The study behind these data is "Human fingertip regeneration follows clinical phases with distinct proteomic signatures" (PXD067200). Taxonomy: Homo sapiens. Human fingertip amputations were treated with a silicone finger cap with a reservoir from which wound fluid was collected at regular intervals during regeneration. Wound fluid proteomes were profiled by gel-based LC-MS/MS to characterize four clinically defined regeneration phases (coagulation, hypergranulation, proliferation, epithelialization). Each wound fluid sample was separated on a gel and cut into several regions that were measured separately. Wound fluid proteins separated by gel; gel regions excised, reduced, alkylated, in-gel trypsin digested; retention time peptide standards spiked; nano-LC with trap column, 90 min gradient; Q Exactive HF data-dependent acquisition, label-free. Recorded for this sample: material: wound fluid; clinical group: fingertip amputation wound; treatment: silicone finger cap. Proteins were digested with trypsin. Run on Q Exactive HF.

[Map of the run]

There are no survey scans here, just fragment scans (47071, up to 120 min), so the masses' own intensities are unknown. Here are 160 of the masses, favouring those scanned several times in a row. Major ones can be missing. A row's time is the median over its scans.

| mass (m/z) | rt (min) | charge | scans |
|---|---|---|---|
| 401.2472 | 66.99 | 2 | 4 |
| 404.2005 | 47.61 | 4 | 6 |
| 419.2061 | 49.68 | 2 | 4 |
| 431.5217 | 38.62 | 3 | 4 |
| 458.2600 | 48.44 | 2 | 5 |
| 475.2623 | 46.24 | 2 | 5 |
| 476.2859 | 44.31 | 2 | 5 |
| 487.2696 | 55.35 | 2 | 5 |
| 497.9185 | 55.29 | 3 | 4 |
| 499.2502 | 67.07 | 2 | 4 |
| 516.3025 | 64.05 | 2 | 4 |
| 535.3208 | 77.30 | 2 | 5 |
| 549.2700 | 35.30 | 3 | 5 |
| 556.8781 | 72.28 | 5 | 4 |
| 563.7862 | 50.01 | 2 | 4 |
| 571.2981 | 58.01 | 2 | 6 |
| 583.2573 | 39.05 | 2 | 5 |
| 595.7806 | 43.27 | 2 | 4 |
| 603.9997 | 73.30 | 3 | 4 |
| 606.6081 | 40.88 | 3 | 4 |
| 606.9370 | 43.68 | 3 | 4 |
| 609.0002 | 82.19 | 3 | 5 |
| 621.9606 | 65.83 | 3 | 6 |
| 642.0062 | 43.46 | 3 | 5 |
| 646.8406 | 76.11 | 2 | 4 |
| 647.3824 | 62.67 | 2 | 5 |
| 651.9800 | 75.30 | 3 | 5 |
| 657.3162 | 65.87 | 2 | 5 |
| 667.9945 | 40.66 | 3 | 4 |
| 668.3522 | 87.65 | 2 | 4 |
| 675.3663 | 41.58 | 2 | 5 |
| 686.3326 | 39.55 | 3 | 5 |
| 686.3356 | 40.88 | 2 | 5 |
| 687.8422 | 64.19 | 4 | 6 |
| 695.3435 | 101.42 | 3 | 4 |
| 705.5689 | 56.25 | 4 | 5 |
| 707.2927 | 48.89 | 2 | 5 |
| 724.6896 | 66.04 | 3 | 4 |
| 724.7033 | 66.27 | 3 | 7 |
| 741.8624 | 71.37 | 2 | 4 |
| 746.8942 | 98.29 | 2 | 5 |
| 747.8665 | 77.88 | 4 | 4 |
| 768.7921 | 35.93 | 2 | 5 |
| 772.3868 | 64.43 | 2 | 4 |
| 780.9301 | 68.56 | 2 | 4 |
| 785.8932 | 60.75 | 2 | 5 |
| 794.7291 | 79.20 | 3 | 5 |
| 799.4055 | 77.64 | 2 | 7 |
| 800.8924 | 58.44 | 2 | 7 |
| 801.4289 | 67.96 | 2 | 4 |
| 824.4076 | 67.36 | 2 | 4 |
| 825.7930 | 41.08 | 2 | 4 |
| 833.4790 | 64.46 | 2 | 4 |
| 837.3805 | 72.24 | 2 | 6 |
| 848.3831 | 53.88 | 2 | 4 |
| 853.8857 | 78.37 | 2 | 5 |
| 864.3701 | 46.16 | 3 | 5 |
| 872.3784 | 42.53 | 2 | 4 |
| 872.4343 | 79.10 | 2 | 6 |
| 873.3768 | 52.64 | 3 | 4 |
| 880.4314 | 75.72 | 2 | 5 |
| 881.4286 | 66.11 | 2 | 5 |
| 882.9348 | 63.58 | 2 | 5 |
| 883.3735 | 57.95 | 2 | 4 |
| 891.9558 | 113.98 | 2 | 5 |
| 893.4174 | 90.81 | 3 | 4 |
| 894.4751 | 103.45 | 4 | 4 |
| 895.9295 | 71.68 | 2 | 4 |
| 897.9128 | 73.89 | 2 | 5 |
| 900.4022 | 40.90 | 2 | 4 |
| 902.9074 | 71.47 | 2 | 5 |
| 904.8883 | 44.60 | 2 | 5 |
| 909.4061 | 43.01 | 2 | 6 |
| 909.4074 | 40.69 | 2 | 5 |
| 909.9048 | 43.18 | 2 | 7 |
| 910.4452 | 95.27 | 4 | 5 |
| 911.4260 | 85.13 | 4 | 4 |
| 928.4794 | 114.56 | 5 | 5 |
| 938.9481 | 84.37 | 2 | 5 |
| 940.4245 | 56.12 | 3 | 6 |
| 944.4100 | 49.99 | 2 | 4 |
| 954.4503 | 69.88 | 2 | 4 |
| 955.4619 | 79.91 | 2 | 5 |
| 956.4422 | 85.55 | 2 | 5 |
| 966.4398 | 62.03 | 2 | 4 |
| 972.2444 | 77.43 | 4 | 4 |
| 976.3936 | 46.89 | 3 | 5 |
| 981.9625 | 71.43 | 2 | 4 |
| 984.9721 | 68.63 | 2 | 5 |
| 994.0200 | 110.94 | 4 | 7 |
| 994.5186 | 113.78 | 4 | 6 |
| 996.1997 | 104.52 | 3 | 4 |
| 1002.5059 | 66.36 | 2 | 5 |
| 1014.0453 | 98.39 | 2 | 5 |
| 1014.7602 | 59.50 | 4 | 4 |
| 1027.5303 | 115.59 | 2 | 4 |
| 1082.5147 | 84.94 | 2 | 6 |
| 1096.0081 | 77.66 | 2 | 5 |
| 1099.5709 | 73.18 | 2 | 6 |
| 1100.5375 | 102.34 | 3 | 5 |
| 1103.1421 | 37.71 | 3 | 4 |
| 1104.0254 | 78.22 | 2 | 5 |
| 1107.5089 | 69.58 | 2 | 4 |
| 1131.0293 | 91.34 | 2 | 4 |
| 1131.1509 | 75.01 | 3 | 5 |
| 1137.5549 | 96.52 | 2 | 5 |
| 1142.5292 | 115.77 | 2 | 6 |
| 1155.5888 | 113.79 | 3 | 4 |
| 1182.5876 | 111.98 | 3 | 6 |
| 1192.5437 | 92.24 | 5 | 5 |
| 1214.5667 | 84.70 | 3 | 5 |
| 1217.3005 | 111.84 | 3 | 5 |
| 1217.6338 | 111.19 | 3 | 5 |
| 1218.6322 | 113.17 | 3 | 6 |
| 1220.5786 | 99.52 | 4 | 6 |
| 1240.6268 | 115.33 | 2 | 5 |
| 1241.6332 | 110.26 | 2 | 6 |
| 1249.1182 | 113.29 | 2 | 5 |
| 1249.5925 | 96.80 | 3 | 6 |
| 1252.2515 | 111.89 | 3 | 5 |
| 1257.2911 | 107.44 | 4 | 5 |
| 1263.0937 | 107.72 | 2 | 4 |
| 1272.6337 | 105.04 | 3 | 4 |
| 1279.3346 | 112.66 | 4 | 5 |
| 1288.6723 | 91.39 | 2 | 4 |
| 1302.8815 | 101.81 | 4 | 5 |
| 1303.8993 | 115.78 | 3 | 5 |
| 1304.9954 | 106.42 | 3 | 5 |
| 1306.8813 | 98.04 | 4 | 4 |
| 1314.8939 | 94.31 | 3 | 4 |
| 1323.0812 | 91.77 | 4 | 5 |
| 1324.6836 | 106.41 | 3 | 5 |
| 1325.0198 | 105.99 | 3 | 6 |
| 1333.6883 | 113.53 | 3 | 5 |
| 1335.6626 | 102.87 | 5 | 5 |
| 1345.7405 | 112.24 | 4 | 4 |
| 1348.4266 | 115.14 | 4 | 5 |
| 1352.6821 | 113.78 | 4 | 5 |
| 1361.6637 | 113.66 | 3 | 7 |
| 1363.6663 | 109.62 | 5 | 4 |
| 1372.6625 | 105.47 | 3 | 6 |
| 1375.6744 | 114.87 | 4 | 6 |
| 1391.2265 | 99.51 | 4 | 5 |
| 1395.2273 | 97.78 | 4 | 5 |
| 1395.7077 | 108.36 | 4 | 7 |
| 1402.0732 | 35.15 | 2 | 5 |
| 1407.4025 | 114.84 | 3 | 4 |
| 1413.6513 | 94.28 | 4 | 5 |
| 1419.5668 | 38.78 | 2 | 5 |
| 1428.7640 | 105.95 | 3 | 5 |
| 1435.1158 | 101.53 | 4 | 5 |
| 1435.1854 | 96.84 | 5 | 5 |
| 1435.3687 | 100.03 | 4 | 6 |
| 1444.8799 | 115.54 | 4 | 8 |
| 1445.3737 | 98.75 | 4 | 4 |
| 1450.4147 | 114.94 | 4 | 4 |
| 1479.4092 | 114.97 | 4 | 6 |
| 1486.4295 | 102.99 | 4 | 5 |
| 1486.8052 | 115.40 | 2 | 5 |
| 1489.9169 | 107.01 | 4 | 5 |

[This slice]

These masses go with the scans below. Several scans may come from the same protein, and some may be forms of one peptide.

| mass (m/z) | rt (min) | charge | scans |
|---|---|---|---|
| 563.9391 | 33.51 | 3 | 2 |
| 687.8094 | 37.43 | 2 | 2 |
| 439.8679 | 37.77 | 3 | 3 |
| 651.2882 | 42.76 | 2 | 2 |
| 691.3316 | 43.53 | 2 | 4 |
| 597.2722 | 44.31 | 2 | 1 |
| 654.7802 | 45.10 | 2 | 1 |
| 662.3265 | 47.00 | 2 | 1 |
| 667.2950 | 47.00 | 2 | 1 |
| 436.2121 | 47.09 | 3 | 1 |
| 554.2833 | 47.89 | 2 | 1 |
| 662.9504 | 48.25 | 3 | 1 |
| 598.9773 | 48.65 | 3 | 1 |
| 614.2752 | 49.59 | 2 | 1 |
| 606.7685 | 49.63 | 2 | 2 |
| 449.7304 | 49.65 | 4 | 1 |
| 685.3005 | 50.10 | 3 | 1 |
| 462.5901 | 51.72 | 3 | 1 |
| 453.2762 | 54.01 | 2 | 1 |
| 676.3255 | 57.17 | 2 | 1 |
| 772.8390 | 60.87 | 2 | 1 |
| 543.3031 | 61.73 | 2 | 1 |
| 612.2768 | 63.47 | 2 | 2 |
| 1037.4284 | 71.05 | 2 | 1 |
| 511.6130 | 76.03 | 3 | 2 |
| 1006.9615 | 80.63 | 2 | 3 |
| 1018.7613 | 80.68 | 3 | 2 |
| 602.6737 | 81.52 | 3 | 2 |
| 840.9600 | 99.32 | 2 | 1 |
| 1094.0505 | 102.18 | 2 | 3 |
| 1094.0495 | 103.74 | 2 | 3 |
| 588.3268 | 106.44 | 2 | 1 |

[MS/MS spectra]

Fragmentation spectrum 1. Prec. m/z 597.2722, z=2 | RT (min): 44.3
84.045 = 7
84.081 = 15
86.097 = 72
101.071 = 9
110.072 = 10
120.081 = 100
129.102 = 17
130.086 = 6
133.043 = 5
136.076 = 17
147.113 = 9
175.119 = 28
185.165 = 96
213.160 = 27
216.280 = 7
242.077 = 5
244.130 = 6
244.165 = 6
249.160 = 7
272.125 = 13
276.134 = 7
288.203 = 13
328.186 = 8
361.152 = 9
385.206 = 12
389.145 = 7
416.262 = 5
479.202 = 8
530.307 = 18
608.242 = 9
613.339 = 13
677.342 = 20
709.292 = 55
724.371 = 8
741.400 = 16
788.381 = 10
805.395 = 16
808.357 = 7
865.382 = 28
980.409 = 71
Putative IDs: {"D[-18.0106]SGFQM[+15.9949]NQLR": 0.65, "DS[-18.0106]GFQM[+15.9949]NQLR": 0.20}
The site of the modification is ambiguous.
Protein: Serotransferrin (TF, P02787)
Fragment matches (top candidate):
imm(Q-NH3)	84.045
imm(L/I)	86.097
imm(Q)	101.071
imm(F)	120.081
y1	175.119
b3	242.077
y2	288.203
a4	361.152
b4	389.145
y3	416.262
y4	530.307
y5-CH4SO	613.339
y5	677.342
y6-CH4SO	741.400
y6	805.395

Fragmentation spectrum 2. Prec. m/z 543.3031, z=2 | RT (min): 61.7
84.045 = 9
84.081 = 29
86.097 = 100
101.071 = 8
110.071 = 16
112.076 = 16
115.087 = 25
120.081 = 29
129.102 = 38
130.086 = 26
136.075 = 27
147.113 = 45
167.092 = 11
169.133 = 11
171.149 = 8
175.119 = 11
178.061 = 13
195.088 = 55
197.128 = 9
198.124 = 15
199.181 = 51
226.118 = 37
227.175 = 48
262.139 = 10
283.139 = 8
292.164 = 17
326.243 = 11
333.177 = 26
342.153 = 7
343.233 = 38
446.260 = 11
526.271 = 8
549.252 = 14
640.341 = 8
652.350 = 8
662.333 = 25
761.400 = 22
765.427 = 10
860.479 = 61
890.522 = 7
Putative IDs: {"PQGPFLIADK": 0.99}
Protein: Matrix metalloproteinase-9 (MMP9, P14780)
Fragment matches:
imm(Q-NH3)	84.045
imm(K-NH3)	84.081
imm(L/I)	86.097
imm(Q)	101.071
imm(F)	120.081
y1-H2O	129.102
y1-NH3	130.086
y1	147.113
a2	198.124
int(LI-CO)	199.181
b2	226.118
int(LI)	227.175
y2	262.139
b3	283.139
y3	333.177
y4	446.260
b6	640.341
y8	860.479

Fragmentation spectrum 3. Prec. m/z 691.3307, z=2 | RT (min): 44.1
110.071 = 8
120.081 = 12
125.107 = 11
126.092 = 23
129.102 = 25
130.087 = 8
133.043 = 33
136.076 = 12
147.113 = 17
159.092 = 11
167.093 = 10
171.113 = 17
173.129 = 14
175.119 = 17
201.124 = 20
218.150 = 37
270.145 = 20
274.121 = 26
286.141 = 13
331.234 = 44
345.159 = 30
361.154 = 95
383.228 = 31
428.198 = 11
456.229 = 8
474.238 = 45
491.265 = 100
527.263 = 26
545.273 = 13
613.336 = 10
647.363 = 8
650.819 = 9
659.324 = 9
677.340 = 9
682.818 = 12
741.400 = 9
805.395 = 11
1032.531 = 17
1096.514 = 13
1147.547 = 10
Putative IDs: {"[+42.0106]-KDSGFQM[+15.9949]NQLR": 0.15, "K[+42.0106]DSGFQM[+15.9949]NQLR": 0.15}
The site of the modification is ambiguous.
Protein: Serotransferrin (TF, P02787), if the peptide is right
Fragment matches (top candidate):
imm(F)	120.081
b1	171.113
y1	175.119
b2	286.141
y5	677.340
precursor-NH3^2+	682.818
y6-CH4SO	741.400
y6	805.395
y9	1096.514
y10-CH4SO	1147.547

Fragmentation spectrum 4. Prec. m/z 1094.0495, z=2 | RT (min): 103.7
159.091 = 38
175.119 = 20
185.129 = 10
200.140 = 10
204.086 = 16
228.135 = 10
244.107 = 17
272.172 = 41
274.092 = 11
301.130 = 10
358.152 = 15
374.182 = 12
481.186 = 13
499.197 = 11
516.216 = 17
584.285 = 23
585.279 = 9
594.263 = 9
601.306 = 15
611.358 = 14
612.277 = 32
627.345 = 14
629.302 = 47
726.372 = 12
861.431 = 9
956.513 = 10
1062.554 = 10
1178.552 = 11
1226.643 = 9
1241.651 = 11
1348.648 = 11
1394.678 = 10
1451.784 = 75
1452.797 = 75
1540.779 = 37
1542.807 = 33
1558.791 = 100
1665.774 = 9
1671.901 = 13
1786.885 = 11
Putative IDs: {"SAGWNIPIGLLYC[+57.0215]DLP[+15.9949]EPR": 0.30}
Protein: Serotransferrin (TF, P02787), if the peptide is right
Fragment matches:
imm(W)	159.091
y1	175.119
int(NI-CO)	200.140
int(NI)	228.135
int(GW)	244.107
y2	272.172
int(WN)	301.130
int(GWN)	358.152
b5-NH3	499.197
b5	516.216
a6	601.306
b6-NH3	612.277
y5	627.345
b6	629.302
y9	1178.552
y11	1348.648
y13-H2O	1540.779
y13	1558.791
b16	1786.885

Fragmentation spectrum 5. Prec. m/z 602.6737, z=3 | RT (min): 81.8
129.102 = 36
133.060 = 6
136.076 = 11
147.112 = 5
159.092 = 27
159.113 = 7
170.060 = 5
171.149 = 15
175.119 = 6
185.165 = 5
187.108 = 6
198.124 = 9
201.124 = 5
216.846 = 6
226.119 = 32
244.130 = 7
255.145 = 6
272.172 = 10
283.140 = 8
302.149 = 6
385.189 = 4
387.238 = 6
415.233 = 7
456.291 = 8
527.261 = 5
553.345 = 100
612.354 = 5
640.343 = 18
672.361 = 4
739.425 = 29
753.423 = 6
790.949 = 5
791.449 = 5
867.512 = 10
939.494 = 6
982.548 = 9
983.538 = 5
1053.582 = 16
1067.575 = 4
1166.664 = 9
Relative to scan 2, this peptide measures about 720.41 Da heavier. Shared peaks include scan 2's b2, b3 and b6. Shifted by that mass: that scan's y1 to 867.512 (y7 here), y2 to 982.548 (y8 here), y3 to 1053.582 (y9 here), y4 to 1166.664 (y10 here).
Putative IDs: {"PQGPFLIADKWPALPR": 0.99}
Protein: Matrix metalloproteinase-9 (MMP9, P14780)
Fragment matches:
imm(W)	159.092
y1	175.119
a2	198.124
b2	226.119
int(DK)	244.130
a3	255.145
y2	272.172
b3	283.140
int(GPF)	302.149
int(GPFL)	415.233
y4	456.291
b5	527.261
y5	553.345
a6	612.354
b6	640.343
y6	739.425
b7	753.423
y14^2+	790.949
y14^2+ M+1	791.449
y7	867.512
b9	939.494
y8	982.548
y9	1053.582
y10	1166.664

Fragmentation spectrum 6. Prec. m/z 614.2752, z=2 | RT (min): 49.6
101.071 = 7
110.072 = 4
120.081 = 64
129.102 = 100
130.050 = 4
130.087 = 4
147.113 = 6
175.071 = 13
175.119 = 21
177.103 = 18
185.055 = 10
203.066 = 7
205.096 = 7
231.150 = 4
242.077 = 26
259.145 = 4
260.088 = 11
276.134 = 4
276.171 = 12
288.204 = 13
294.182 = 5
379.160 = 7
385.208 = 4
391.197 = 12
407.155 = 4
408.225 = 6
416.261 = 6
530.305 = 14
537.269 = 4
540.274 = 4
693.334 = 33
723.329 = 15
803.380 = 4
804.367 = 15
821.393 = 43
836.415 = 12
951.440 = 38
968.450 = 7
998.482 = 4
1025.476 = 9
Putative IDs: {"DSGFQM[+31.9898]NQLR": 0.90}
Protein: Serotransferrin (TF, P02787)
Fragment matches:
imm(Q)	101.071
imm(F)	120.081
a2	175.071
y1	175.119
int(GF-CO)	177.103
b2-H2O	185.055
b2	203.066
int(GF)	205.096
b3-H2O	242.077
b3	260.088
int(FQ)	276.134
y2	288.204
a4	379.160
b4	407.155
y3	416.261
y4	530.305
y5	693.334
y6-NH3	804.367
y6	821.393
y7-NH3	951.440
y8	1025.476

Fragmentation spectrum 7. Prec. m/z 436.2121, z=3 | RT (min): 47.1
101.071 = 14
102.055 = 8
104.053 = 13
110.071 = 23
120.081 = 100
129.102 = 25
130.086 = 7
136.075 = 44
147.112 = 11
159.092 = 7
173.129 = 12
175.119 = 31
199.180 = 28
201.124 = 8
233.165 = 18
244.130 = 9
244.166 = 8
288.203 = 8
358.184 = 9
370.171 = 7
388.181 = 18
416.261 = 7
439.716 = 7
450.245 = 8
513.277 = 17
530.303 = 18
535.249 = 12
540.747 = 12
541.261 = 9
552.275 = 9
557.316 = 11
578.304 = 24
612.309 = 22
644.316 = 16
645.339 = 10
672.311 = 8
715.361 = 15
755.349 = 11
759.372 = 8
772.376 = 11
Against scan 6, this peptide measures about 79.08 Da heavier. Shared peaks include that scan's y1, y2 and y3.
Putative IDs: {"KDSGFQMN[-17.0265]QLR": 0.50, "KDSGFQ[-17.0265]MNQLR": 0.15}
The site of the modification is ambiguous.
Protein: Serotransferrin (TF, P02787), if the peptide is right
Fragment matches (top candidate):
imm(Q)	101.071
imm(M)	104.053
imm(F)	120.081
y1	175.119
b2	244.130
y2	288.203
b4-H2O	370.171
b4	388.181
y3	416.261
y4	513.277
b5	535.249
y5	644.316
y6-NH3	755.349
y6	772.376

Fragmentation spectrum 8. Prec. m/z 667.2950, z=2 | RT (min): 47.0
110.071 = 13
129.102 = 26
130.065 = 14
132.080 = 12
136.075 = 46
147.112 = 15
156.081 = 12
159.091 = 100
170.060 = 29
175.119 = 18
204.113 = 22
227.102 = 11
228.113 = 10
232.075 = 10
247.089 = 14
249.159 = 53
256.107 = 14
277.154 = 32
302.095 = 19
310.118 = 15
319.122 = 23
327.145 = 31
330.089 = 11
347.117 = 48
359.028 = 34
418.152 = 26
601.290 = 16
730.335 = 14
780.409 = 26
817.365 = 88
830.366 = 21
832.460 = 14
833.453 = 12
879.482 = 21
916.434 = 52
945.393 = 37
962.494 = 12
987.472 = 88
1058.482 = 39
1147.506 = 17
Putative IDs: {"WC[+57.0215]AVSEH[+15.9949]EATK": 0.70}
Protein: Serotransferrin (TF, P02787), if the peptide is right
Fragment matches:
imm(H)	110.071
y1-H2O	129.102
y1	147.112
imm(W)	159.091
int(C[+57.0215]A)	232.075
a2	319.122
b2	347.117
b3	418.152
y5	601.290
y6	730.335
y7	817.365
y8	916.434
y9	987.472
y10	1147.506

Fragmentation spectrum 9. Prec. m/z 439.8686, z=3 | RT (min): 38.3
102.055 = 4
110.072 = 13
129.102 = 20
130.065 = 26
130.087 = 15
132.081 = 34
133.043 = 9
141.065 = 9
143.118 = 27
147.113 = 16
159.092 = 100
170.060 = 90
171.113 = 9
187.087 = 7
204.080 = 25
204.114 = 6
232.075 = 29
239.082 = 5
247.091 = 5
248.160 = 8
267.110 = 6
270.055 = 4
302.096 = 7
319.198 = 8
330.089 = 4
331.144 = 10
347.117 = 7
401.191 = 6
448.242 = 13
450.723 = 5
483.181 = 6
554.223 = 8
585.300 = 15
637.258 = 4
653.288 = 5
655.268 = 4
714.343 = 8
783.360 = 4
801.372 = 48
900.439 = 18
Putative IDs: {"WC[+57.0215]AVSEHEATK": 0.99}
Protein: Serotransferrin (TF, P02787)
Fragment matches:
imm(E)	102.055
imm(H)	110.072
y1-H2O	129.102
y1-NH3	130.087
imm(C(cam))	133.043
int(AV-CO)	143.118
y1	147.113
imm(W)	159.092
int(AV)	171.113
int(C[+57.0215]A-CO)	204.080
int(C[+57.0215]A)	232.075
y2	248.160
int(EH)	267.110
y3	319.198
int(C[+57.0215]AV)	331.144
b2	347.117
y7^2+	401.191
y4	448.242
y8^2+	450.723
int(SEHE)	483.181
y5	585.300
y6	714.343
y7-H2O	783.360
y7	801.372
y8	900.439

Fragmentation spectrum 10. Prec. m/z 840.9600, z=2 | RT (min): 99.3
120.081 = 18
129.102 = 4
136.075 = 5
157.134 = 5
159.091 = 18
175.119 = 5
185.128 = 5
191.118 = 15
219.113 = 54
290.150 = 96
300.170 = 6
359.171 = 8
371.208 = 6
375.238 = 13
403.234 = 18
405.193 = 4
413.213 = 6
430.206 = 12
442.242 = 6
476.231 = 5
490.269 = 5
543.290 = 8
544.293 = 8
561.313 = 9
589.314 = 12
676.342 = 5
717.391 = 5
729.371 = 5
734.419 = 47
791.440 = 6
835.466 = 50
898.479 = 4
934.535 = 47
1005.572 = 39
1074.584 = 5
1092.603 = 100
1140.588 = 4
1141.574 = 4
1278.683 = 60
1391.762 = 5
Putative IDs: {"AFALWSAVTPLTFTR": 0.99}
Protein: Matrix metalloproteinase-9 (MMP9, P14780)
Fragment matches:
imm(F)	120.081
int(AL-CO)	157.134
imm(W)	159.091
y1	175.119
int(AL)	185.128
a2	191.118
b2	219.113
b3	290.150
int(LW)	300.170
int(ALW)	371.208
a4	375.238
b4	403.234
b5	589.314
b6	676.342
y6-NH3	717.391
b7-H2O	729.371
y6	734.419
y7	835.466
y8	934.535
y9	1005.572
y10-H2O	1074.584
y10	1092.603
y11	1278.683
y12	1391.762

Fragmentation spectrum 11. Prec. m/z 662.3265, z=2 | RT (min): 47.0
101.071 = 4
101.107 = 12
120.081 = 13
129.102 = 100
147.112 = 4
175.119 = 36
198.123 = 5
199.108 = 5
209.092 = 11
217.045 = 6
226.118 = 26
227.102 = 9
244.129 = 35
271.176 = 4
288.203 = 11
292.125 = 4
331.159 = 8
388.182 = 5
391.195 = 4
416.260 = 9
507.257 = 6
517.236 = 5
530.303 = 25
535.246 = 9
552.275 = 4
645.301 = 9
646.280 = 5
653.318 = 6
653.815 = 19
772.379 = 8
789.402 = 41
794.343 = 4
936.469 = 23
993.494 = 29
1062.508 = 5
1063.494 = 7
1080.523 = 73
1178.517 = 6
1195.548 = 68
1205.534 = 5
Relative to scan 6, this peptide measures about 96.10 Da heavier. Shared peaks include that scan's y1, y2, y3 and y4.
Putative IDs: {"KDSGFQMNQLR": 0.99}
Protein: Serotransferrin (TF, P02787)
Fragment matches:
imm(Q)	101.071
a1	101.107
imm(F)	120.081
y1	175.119
b2-H2O	226.118
b2-NH3	227.102
b2	244.129
y2-NH3	271.176
y2	288.203
b3	331.159
b4	388.182
y3	416.260
a5	507.257
b5-H2O	517.236
y4	530.303
b5	535.246
b6-H2O	645.301
b6-NH3	646.280
precursor-H2O^2+	653.318
precursor-NH3^2+	653.815
y6-NH3	772.379
y6	789.402
b7	794.343
y7	936.469
y8	993.494
y9-H2O	1062.508
y9-NH3	1063.494
y9	1080.523
y10-NH3	1178.517
y10	1195.548

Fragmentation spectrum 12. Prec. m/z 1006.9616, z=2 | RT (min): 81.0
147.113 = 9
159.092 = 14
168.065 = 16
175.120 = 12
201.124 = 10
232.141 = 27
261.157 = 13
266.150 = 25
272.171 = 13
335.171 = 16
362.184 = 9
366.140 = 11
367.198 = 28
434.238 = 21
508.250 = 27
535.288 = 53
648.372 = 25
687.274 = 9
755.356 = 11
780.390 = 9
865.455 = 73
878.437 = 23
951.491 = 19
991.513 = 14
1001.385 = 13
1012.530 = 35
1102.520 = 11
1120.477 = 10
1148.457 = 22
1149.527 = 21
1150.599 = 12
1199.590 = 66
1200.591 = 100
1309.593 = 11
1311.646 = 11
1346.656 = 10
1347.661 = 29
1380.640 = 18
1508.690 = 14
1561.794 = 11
Putative IDs: {"FGNADGAAC[+57.0215]HFPFIFEGR": 0.90}
Protein: Matrix metalloproteinase-9 (MMP9, P14780)
Fragment matches:
y1	175.120
y2	232.141
y4	508.250
b8-NH3	687.274
y7	865.455
b10	1001.385
y8	1012.530
b11	1148.457
y10	1309.593
y11	1380.640
y13	1508.690

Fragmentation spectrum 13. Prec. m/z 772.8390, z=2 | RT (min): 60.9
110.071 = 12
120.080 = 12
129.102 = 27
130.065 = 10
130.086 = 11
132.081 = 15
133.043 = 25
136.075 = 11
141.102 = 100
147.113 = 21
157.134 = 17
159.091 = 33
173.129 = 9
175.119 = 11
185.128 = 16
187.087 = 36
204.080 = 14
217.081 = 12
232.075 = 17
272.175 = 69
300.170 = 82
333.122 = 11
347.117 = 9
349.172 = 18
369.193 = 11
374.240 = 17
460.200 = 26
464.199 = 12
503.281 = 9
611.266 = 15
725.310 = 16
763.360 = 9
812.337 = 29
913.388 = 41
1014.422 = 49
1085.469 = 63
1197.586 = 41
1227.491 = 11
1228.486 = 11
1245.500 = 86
Putative IDs: {"LWC[+57.0215]ATTSNFDSDK": 0.99}
Protein: Matrix metalloproteinase-9 (MMP9, P14780)
Fragment matches:
imm(F)	120.080
y1-H2O	129.102
y1-NH3	130.086
imm(C(cam))	133.043
y1	147.113
imm(W)	159.091
int(C[+57.0215]A-CO)	204.080
int(C[+57.0215]A)	232.075
a2	272.175
b2	300.170
int(C[+57.0215]AT)	333.122
int(WC[+57.0215])	347.117
y3	349.172
b3	460.200
y4	464.199
y5	611.266
y6	725.310
y7	812.337
y8	913.388
y9	1014.422
y10	1085.469
y11-H2O	1227.491
y11-NH3	1228.486
y11	1245.500

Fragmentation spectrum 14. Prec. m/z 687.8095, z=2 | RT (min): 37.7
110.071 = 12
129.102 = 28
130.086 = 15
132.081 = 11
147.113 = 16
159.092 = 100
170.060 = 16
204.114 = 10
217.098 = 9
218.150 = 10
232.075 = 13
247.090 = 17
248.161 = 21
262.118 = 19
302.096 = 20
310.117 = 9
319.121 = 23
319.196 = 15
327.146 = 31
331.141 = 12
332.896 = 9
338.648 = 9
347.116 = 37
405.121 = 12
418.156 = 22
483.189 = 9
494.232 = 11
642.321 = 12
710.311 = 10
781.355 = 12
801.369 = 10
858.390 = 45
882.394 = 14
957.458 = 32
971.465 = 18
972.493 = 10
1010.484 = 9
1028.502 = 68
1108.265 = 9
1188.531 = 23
Compared with scan 9, the neutral mass is about 57.02 Da heavier. Shared peaks include scan 9's b2, y1, y2 and y3. Moved by the same mass: that scan's y5 to 642.321, y7 to 858.390, y8 to 957.458.
Putative IDs: {"WC[+57.0215]AVSEH[+57.0215]EATK": 0.60, "WC[+57.0215]AVSEHE[+57.0215]ATK": 0.10}
The site of the modification is ambiguous.
Protein: Serotransferrin (TF, P02787), if the peptide is right
Fragment matches (top candidate):
imm(H)	110.071
y1-H2O	129.102
y1-NH3	130.086
y1	147.113
imm(W)	159.092
int(C[+57.0215]A)	232.075
y2	248.161
a2	319.121
y3	319.196
int(C[+57.0215]AV)	331.141
b2	347.116
b3	418.156
y5	642.321
y7	858.390
y8	957.458
y9-H2O	1010.484
y9	1028.502
y10	1188.531

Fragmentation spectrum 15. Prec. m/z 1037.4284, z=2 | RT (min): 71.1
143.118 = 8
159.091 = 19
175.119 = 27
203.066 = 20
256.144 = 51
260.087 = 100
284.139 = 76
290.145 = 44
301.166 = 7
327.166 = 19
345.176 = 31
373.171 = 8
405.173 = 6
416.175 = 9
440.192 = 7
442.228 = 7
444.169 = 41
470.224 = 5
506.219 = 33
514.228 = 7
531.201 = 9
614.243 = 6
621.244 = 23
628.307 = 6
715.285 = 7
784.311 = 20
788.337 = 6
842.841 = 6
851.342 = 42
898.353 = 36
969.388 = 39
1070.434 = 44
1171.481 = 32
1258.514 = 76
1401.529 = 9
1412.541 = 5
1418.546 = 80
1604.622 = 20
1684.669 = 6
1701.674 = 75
Putative IDs: {"SDGLPWC[+57.0215]STTANYDTDDR": 0.99}
Protein: Matrix metalloproteinase-9 (MMP9, P14780)
Fragment matches:
imm(W)	159.091
y1	175.119
b2	203.066
int(PW-CO)	256.144
b3	260.087
int(PW)	284.139
y2	290.145
a4	345.176
b4	373.171
y3	405.173
a5	442.228
int(PWC[+57.0215])	444.169
b5	470.224
y4	506.219
int(PWC[+57.0215]S)	531.201
y5	621.244
y6	784.311
y14^2+	851.342
y7	898.353
y8	969.388
y9	1070.434
y10	1171.481
y11	1258.514
y12-NH3	1401.529
y12	1418.546
y13	1604.622
y14	1701.674

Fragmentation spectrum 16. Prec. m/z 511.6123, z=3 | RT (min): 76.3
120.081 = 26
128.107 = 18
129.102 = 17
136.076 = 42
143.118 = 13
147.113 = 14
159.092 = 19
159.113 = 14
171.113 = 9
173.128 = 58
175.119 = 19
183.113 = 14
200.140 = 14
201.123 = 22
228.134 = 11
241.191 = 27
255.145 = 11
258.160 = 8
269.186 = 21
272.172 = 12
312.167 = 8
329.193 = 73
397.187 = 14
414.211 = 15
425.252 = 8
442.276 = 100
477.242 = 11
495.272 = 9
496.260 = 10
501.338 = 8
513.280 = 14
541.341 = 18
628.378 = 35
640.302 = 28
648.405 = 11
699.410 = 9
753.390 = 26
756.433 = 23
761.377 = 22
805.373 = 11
Putative IDs: {"QVWVYTGASVLGPR": 0.99}
Protein: Matrix metalloproteinase-9 (MMP9, P14780)
Fragment matches:
imm(Y)	136.076
int(LG-CO)	143.118
imm(W)	159.092
int(LG)	171.113
y1	175.119
a2	200.140
b2	228.134
y2-NH3	255.145
y2	272.172
y3-NH3	312.167
y3	329.193
b3-NH3	397.187
b3	414.211
y4-NH3	425.252
y4	442.276
b4-H2O	495.272
b4-NH3	496.260
b4	513.280
y5	541.341
y6	628.378
y7	699.410
y8	756.433

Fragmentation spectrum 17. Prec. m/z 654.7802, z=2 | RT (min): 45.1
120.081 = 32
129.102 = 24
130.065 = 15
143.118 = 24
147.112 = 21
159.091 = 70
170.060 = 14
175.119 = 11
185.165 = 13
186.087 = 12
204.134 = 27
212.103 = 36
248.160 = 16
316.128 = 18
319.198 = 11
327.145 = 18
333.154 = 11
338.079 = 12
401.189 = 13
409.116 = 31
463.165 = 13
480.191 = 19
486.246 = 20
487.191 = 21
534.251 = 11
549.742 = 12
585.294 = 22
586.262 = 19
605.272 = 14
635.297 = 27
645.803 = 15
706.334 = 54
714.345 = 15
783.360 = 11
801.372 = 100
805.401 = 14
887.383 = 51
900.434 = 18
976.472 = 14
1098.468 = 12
Relative to scan 9, the neutral mass is about 9.04 Da lighter. Shared peaks include that scan's y1, y2, y3, y5, y6, y7, y7^2+ and y8. Shifted by that mass: scan 9's b2 to 338.079.
Putative IDs: {"WC[+47.9847]AVSEHEATK": 0.90}
Protein: Serotransferrin (TF, P02787)
Fragment matches:
y1-H2O	129.102
y1	147.112
imm(W)	159.091
y2	248.160
y3	319.198
b2	338.079
y7^2+	401.189
b3	409.116
y9^2+	486.246
y5	585.294
y6	714.345
y7-H2O	783.360
y7	801.372
y8	900.434

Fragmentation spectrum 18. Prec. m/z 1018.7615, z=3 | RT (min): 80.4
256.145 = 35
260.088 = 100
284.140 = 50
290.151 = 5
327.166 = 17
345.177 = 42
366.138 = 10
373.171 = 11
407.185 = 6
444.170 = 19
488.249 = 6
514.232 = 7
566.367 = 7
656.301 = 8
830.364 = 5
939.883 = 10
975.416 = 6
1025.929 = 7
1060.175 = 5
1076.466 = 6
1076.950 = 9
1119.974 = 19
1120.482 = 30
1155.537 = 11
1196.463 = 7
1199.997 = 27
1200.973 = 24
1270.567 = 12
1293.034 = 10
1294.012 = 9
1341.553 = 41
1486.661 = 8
Against scan 15, the neutral mass is about 980.42 Da heavier. The peaks in common include scan 15's b3 and b4. Moved by the same mass, divided by the ion's charge: that scan's y1 to 1155.537 (y9 here), y2 to 1270.567 (y10 here), y4 to 1486.661 (y12 here), y14^2+ to 1341.553 (y22^2+ here).
Putative IDs: {"SDGLPWC[+57.0215]STTANYDTDDRFGFC[+57.0215]PSER": 0.99}
Protein: Matrix metalloproteinase-9 (MMP9, P14780)
Fragment matches:
int(PW-CO)	256.145
b3	260.088
int(PW)	284.140
a4	345.177
b4	373.171
int(PWC[+57.0215])	444.170
y4	488.249
b6	656.301
y15^2+	939.883
y16^2+	975.416
y17^2+	1025.929
y18^2+	1076.466
y19^2+	1119.974
y19^2+ M+1	1120.482
y9	1155.537
y20^2+	1199.997
y10	1270.567
y21^2+	1293.034
y22^2+	1341.553
y12	1486.661

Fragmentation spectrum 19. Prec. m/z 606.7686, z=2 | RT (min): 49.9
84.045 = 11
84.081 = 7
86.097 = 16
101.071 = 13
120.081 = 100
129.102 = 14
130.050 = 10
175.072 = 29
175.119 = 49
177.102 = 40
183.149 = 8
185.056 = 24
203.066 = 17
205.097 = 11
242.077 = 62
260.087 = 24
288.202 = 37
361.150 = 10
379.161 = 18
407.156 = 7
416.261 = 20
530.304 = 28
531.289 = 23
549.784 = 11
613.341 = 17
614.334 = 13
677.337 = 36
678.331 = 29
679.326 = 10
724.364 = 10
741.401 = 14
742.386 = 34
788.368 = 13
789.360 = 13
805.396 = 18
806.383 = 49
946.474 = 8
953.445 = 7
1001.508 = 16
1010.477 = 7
Relative to scan 6, the neutral mass is about 15.01 Da lighter. Shared peaks include scan 6's b2, b3, b4, y1, y2 and y3. Shifted by that mass: that scan's y5 to 678.331, y6 to 806.383, y8 to 1010.477.
Putative IDs: {"DSGFQM[+15.9949]N[+0.9840]QLR": 0.75, "DSGFQ[+0.9840]M[+15.9949]NQLR": 0.20}
The site of the modification is ambiguous.
Protein: Serotransferrin (TF, P02787)
Fragment matches (top candidate):
imm(Q-NH3)	84.045
imm(L/I)	86.097
imm(Q)	101.071
imm(F)	120.081
a2	175.072
y1	175.119
int(GF-CO)	177.102
b2-H2O	185.056
b2	203.066
int(GF)	205.097
b3-H2O	242.077
b3	260.087
y2	288.202
a4	379.161
b4	407.156
y3	416.261
y4	531.289
y5	678.331
y6-CH4SO	742.386
y6-NH3	789.360
y6	806.383
y8-CH4SO	946.474
y7	953.445
y8	1010.477

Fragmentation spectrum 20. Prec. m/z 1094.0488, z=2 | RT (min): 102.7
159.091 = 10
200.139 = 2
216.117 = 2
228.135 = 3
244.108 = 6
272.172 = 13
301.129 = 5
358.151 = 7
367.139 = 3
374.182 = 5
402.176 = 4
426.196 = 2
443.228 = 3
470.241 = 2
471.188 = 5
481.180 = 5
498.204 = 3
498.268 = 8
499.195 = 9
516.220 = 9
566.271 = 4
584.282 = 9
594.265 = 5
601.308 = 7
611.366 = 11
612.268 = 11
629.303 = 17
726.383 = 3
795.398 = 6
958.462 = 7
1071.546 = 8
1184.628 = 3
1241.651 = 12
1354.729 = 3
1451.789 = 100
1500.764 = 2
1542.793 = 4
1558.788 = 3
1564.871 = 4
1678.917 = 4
Putative IDs: unassigned

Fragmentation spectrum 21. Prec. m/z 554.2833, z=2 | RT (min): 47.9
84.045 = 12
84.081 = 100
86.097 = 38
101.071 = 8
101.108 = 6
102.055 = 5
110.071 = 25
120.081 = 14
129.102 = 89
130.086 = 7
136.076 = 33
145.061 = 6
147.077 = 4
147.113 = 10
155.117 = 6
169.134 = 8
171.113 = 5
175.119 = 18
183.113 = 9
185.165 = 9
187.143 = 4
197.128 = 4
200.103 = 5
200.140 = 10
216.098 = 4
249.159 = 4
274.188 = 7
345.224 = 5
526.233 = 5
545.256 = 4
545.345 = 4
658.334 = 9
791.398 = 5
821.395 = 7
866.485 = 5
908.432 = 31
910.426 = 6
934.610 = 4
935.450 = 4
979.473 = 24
Putative IDs: {"KASYLD[-18.0106]C[+57.0215]IR": 0.85}
Protein: Serotransferrin (TF, P02787)
Fragment matches:
imm(K-NH3)	84.081
imm(L/I)	86.097
a1	101.108
imm(Y)	136.076
y1	175.119
b2-NH3	183.113
b2	200.140
y4	545.256
y5	658.334
y6	821.395
y7	908.432
y8	979.473

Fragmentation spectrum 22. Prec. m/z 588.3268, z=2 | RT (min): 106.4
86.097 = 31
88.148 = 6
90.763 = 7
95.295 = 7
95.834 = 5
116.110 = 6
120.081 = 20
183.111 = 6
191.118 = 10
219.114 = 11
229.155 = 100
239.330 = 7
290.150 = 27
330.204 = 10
Against scan 10, the neutral mass is about 505.27 Da lighter. Shared peaks include scan 10's b2 and b3. Moved by the same mass: that scan's y6 to 229.155 (y2 here), y7 to 330.204 (y3 here).
Putative IDs: {"AFALWSAVTPL": 0.70}
Protein: Matrix metalloproteinase-9 (MMP9, P14780), if the peptide is right
Fragment matches:
imm(L/I)	86.097
imm(F)	120.081
a2	191.118
b2	219.114
y2	229.155
b3	290.150
y3	330.204

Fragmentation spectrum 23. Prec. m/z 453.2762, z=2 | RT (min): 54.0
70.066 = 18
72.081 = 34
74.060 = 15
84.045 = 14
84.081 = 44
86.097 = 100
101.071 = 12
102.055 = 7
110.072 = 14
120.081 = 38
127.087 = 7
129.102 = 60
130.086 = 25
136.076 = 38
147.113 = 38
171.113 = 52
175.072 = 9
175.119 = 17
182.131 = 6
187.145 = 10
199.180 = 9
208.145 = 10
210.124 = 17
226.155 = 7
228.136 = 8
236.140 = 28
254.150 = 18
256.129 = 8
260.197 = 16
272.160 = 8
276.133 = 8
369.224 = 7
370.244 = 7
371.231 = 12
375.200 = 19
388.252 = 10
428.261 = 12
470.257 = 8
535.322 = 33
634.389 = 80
Putative IDs: unassigned

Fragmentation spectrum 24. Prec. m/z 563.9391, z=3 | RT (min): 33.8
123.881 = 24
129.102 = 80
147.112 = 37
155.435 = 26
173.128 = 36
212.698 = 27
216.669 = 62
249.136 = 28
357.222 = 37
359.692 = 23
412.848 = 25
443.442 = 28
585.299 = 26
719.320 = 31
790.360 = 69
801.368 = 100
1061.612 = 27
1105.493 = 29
Putative IDs: {"TVRW[+15.9949]C[+57.0215]AVSEHEATK": 0.40}
Protein: Serotransferrin (TF, P02787), if the peptide is right
Fragment matches:
y1-H2O	129.102
y1	147.112
a2	173.128
b3	357.222
y5	585.299
b5	719.320
b6	790.360
y7	801.368
b9	1105.493

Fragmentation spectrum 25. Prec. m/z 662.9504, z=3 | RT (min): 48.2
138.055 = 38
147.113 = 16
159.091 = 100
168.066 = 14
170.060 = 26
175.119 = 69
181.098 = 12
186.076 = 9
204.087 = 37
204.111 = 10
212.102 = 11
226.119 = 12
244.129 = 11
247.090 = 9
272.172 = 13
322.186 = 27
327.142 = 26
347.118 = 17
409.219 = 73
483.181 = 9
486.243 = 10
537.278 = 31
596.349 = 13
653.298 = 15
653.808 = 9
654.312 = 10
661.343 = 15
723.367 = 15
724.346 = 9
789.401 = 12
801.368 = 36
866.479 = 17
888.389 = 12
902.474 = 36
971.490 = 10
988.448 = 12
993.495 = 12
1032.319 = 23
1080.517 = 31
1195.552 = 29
Putative IDs: {"WC[+57.0215]AVSEHEATKC[+47.9847]QSFR": 0.35}
Protein: Serotransferrin (TF, P02787), if the peptide is right
Fragment matches:
imm(W)	159.091
y1	175.119
y2	322.186
b2	347.118
y3	409.219
int(SEHE)	483.181
y4	537.278
y8	988.448

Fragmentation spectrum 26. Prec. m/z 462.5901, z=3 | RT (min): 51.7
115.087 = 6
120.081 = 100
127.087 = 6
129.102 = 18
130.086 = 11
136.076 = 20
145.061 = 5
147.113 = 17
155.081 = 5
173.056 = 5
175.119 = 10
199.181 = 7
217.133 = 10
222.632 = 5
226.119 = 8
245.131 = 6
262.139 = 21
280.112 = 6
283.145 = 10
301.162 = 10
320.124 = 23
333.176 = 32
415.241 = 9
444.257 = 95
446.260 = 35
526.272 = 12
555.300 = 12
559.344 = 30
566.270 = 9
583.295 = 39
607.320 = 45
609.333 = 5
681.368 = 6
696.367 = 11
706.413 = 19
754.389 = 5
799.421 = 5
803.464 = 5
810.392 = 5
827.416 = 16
Compared with scan 2, the neutral mass is about 300.16 Da heavier. Recurring here: that scan's y1, y2, y3 and y4. Moved by the same mass: that scan's b2 to 526.272 (b5 here), b3 to 583.295 (b6 here).
Putative IDs: {"GSRPQGPFLIADK": 0.99}
Protein: Matrix metalloproteinase-9 (MMP9, P14780)
Fragment matches:
imm(F)	120.081
int(GP-CO)	127.087
y1-H2O	129.102
y1-NH3	130.086
b2	145.061
y1	147.113
int(GP)	155.081
int(PQ)	226.119
y2	262.139
b6-H2O^2+	283.145
b3	301.162
y3	333.176
y4	446.260
b5	526.272
a6	555.300
y5	559.344
b6-NH3	566.270
b6	583.295
y6	706.413
a8	799.421
y7	803.464
b8-NH3	810.392
b8	827.416

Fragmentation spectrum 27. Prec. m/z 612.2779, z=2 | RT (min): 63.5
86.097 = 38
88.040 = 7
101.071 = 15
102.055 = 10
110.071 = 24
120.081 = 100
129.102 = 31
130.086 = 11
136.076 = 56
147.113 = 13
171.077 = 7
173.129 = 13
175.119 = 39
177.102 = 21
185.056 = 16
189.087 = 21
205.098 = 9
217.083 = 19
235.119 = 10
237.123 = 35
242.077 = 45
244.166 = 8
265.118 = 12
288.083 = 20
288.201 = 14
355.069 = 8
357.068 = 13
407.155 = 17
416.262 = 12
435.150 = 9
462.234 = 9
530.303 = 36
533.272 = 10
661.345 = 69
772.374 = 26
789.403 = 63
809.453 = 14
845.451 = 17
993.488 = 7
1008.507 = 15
Compared with scan 6, the neutral mass is about 3.99 Da lighter. Shared peaks include scan 6's y1, y2, y3 and y4.
Putative IDs: {"[+27.9949]-DSGFQMNQLR": 0.80, "DS[+27.9949]GFQMNQLR": 0.05}
The site of the modification is ambiguous.
Protein: Serotransferrin (TF, P02787)
Fragment matches (top candidate):
imm(L/I)	86.097
imm(D)	88.040
imm(Q)	101.071
imm(F)	120.081
y1	175.119
int(GF-CO)	177.102
int(GF)	205.098
b3	288.083
y2	288.201
a4	407.155
y3	416.262
b4	435.150
y4	530.303
y5	661.345
y6-NH3	772.374
y6	789.403
y8	993.488

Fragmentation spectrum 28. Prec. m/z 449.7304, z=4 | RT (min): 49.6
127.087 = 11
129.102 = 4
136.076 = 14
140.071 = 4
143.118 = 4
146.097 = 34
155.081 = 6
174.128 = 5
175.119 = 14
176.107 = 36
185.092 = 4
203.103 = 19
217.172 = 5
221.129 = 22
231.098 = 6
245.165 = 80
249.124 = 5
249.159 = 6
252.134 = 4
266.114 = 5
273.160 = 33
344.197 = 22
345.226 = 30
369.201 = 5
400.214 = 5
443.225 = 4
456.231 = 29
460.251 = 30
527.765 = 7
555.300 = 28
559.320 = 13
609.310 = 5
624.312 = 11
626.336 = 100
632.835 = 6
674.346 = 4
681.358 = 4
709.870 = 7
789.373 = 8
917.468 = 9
Putative IDs: {"FTEGPPLHKDDVN[+0.9840]GIR": 0.99}
Protein: Matrix metalloproteinase-9 (MMP9, P14780)
Fragment matches:
y1	175.119
a2	221.129
b2	249.124
int(GPP)	252.134
y3	345.226
y4-NH3	443.225
y4	460.251
y9^2+	527.765
y5	559.320
y11^2+	632.835
y6	674.346
y12^2+	681.358
y13^2+	709.870
y7	789.373
y8	917.468

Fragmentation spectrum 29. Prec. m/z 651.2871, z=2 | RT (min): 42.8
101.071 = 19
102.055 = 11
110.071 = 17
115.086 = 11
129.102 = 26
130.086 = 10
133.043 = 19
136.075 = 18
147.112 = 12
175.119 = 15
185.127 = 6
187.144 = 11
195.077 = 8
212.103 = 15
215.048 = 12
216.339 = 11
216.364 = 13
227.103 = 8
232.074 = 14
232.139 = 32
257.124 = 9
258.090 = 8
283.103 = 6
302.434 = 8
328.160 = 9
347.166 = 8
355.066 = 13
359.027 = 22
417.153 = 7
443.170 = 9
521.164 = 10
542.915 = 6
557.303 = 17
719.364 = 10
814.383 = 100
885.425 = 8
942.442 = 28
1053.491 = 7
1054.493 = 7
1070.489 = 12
Putative IDs: {"AC[+57.0215]QGAPC[+57.0215]PIDGR": 0.90}
Protein: Thrombospondin-2 (THBS2, P35442)
Fragment matches:
imm(Q)	101.071
imm(C(cam))	133.043
y1	175.119
b2	232.074
y2	232.139
int(QGA)	257.124
int(PC[+57.0215])	258.090
y3	347.166
b4	417.153
y5	557.303
y7	814.383
y8	885.425
y9	942.442

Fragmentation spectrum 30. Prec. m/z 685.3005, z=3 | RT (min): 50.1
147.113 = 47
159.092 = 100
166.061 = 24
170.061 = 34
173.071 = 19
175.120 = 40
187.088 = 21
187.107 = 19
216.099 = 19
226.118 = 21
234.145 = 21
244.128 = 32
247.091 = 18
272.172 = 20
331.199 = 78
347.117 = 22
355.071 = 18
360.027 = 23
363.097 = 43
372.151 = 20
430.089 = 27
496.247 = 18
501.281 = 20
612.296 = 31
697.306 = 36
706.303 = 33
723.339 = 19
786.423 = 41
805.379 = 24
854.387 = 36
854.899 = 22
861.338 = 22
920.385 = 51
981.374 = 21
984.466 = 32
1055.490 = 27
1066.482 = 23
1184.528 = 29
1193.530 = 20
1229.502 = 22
Putative IDs: {"WC[+57.0215]AVSEHEATK[+58.0055]C[+57.0215]QSFR": 0.40}
Protein: Serotransferrin (TF, P02787), if the peptide is right
Fragment matches:
imm(W)	159.092
y1	175.120
b2	347.117
y5	697.306
y14^2+	854.387
b8-H2O	981.374
y7	984.466
y8	1055.490
y9	1184.528

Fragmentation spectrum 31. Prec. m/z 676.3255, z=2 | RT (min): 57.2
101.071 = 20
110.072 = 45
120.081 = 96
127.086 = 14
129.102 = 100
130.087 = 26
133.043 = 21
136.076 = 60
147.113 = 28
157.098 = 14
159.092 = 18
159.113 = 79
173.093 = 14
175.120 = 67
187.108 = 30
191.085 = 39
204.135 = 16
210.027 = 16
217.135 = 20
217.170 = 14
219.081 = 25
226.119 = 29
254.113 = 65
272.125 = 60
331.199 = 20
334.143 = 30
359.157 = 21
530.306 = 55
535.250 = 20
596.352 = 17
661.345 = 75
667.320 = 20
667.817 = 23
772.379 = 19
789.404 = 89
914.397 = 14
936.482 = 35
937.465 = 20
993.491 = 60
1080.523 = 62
Against scan 11, this peptide measures about 28.00 Da heavier. The peaks in common include that scan's y1, y4, y6, y7, y8 and y9. Moved by the same mass: scan 11's b2 to 272.125, b3 to 359.157.
Putative IDs: {"[+27.9949]-KDSGFQMNQLR": 0.70, "K[+27.9949]DSGFQMNQLR": 0.20}
The site of the modification is ambiguous.
Protein: Serotransferrin (TF, P02787)
Fragment matches (top candidate):
imm(Q)	101.071
imm(F)	120.081
a1	129.102
b1	157.098
y1	175.120
b2-H2O	254.113
b2	272.125
b3	359.157
y4	530.306
y5	661.345
precursor-H2O^2+	667.320
precursor-NH3^2+	667.817
y6-NH3	772.379
y6	789.404
y7	936.482
y8	993.491
y9	1080.523

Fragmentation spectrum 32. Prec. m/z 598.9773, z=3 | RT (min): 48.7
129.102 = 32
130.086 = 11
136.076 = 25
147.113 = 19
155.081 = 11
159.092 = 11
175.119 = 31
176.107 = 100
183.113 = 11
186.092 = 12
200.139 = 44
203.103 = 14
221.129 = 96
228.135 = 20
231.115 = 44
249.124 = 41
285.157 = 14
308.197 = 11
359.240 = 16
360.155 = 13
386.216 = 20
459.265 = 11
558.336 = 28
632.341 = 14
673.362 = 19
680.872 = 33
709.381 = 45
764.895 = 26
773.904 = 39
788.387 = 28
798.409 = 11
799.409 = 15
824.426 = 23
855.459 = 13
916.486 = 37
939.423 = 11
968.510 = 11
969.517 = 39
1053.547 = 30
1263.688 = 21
Relative to scan 28, the neutral mass is about 0.98 Da lighter. Shared peaks include that scan's b2 and y1. Moved by the same mass: that scan's y4 to 459.265, y5 to 558.336, y6 to 673.362, y7 to 788.387, y8 to 916.486.
Putative IDs: {"FTEGPPLHKDDVNGIR": 0.99}
Protein: Matrix metalloproteinase-9 (MMP9, P14780)
Fragment matches:
int(GP)	155.081
y1	175.119
a2	221.129
b2-H2O	231.115
b2	249.124
int(NGI)	285.157
int(PPL)	308.197
b3-H2O	360.155
y4	459.265
y5	558.336
y11^2+	632.341
y6	673.362
y12^2+	680.872
y13^2+	709.381
y14-H2O^2+	764.895
y14^2+	773.904
y7	788.387
y15^2+	824.426
y8	916.486
y9	1053.547
y11	1263.688

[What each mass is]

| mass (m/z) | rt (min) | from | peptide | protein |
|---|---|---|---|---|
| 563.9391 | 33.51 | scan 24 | TVRW[+15.9949]C[+57.0215]AVSEHEATK (only a guess) | TF, if the peptide is right |
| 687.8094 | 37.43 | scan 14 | WC[+57.0215]AVSEH[+57.0215]EATK (uncertain) | TF, if the peptide is right |
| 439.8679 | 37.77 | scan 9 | WC[+57.0215]AVSEHEATK | TF |
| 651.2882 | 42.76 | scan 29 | AC[+57.0215]QGAPC[+57.0215]PIDGR | THBS2 |
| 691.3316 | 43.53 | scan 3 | [+42.0106]-KDSGFQM[+15.9949]NQLR (only a guess) | TF, if the peptide is right |
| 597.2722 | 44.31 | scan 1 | D[-18.0106]SGFQM[+15.9949]NQLR (site uncertain) | TF |
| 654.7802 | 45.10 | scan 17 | WC[+47.9847]AVSEHEATK | TF |
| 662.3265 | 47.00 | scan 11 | KDSGFQMNQLR | TF |
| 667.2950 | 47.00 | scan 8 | WC[+57.0215]AVSEH[+15.9949]EATK (uncertain) | TF, if the peptide is right |
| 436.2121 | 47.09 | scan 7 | KDSGFQMN[-17.0265]QLR (uncertain) | TF, if the peptide is right |
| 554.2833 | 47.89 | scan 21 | KASYLD[-18.0106]C[+57.0215]IR | TF |
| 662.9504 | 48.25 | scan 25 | WC[+57.0215]AVSEHEATKC[+47.9847]QSFR (only a guess) | TF, if the peptide is right |
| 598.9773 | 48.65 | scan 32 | FTEGPPLHKDDVNGIR | MMP9 |
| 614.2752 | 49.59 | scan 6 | DSGFQM[+31.9898]NQLR | TF |
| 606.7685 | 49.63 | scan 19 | DSGFQM[+15.9949]N[+0.9840]QLR (site uncertain) | TF |
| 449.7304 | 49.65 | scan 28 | FTEGPPLHKDDVN[+0.9840]GIR | MMP9 |
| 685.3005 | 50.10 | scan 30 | WC[+57.0215]AVSEHEATK[+58.0055]C[+57.0215]QSFR (only a guess) | TF, if the peptide is right |
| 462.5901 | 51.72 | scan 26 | GSRPQGPFLIADK | MMP9 |
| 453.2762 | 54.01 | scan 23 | not assigned | - |
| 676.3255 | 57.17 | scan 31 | [+27.9949]-KDSGFQMNQLR (site uncertain) | TF |
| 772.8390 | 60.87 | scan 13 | LWC[+57.0215]ATTSNFDSDK | MMP9 |
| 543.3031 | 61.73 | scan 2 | PQGPFLIADK | MMP9 |
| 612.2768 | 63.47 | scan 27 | [+27.9949]-DSGFQMNQLR (site uncertain) | TF |
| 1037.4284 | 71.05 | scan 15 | SDGLPWC[+57.0215]STTANYDTDDR | MMP9 |
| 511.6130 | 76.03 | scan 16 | QVWVYTGASVLGPR | MMP9 |
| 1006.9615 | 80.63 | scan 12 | FGNADGAAC[+57.0215]HFPFIFEGR | MMP9 |
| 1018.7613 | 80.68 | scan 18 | SDGLPWC[+57.0215]STTANYDTDDRFGFC[+57.0215]PSER | MMP9 |
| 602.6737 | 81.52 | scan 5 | PQGPFLIADKWPALPR | MMP9 |
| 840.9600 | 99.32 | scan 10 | AFALWSAVTPLTFTR | MMP9 |
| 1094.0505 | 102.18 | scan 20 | not assigned | - |
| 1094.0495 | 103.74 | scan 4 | SAGWNIPIGLLYC[+57.0215]DLP[+15.9949]EPR (only a guess) | TF, if the peptide is right |
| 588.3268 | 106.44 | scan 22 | AFALWSAVTPL (uncertain) | MMP9, if the peptide is right |

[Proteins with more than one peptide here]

- Scans 1, 6, 9, 11, 17, 19, 21, 27 and 31: 4 peptides of Serotransferrin (TF, P02787). These scans cover residues 27-37, 61-69 and 122-132 of its 698 residues. Scans 3, 4, 7, 8, 14, 24, 25 and 30 may belong here too.
- Scans 2, 5, 10, 12, 13, 15, 16, 18, 26, 28 and 32: 10 peptides of Matrix metalloproteinase-9 (MMP9, P14780). These scans cover residues 144-158, 222-239, 250-275, 371-383, 425-440, 547-565 and 586-599 of its 707 residues. Scan 22 may belong here too.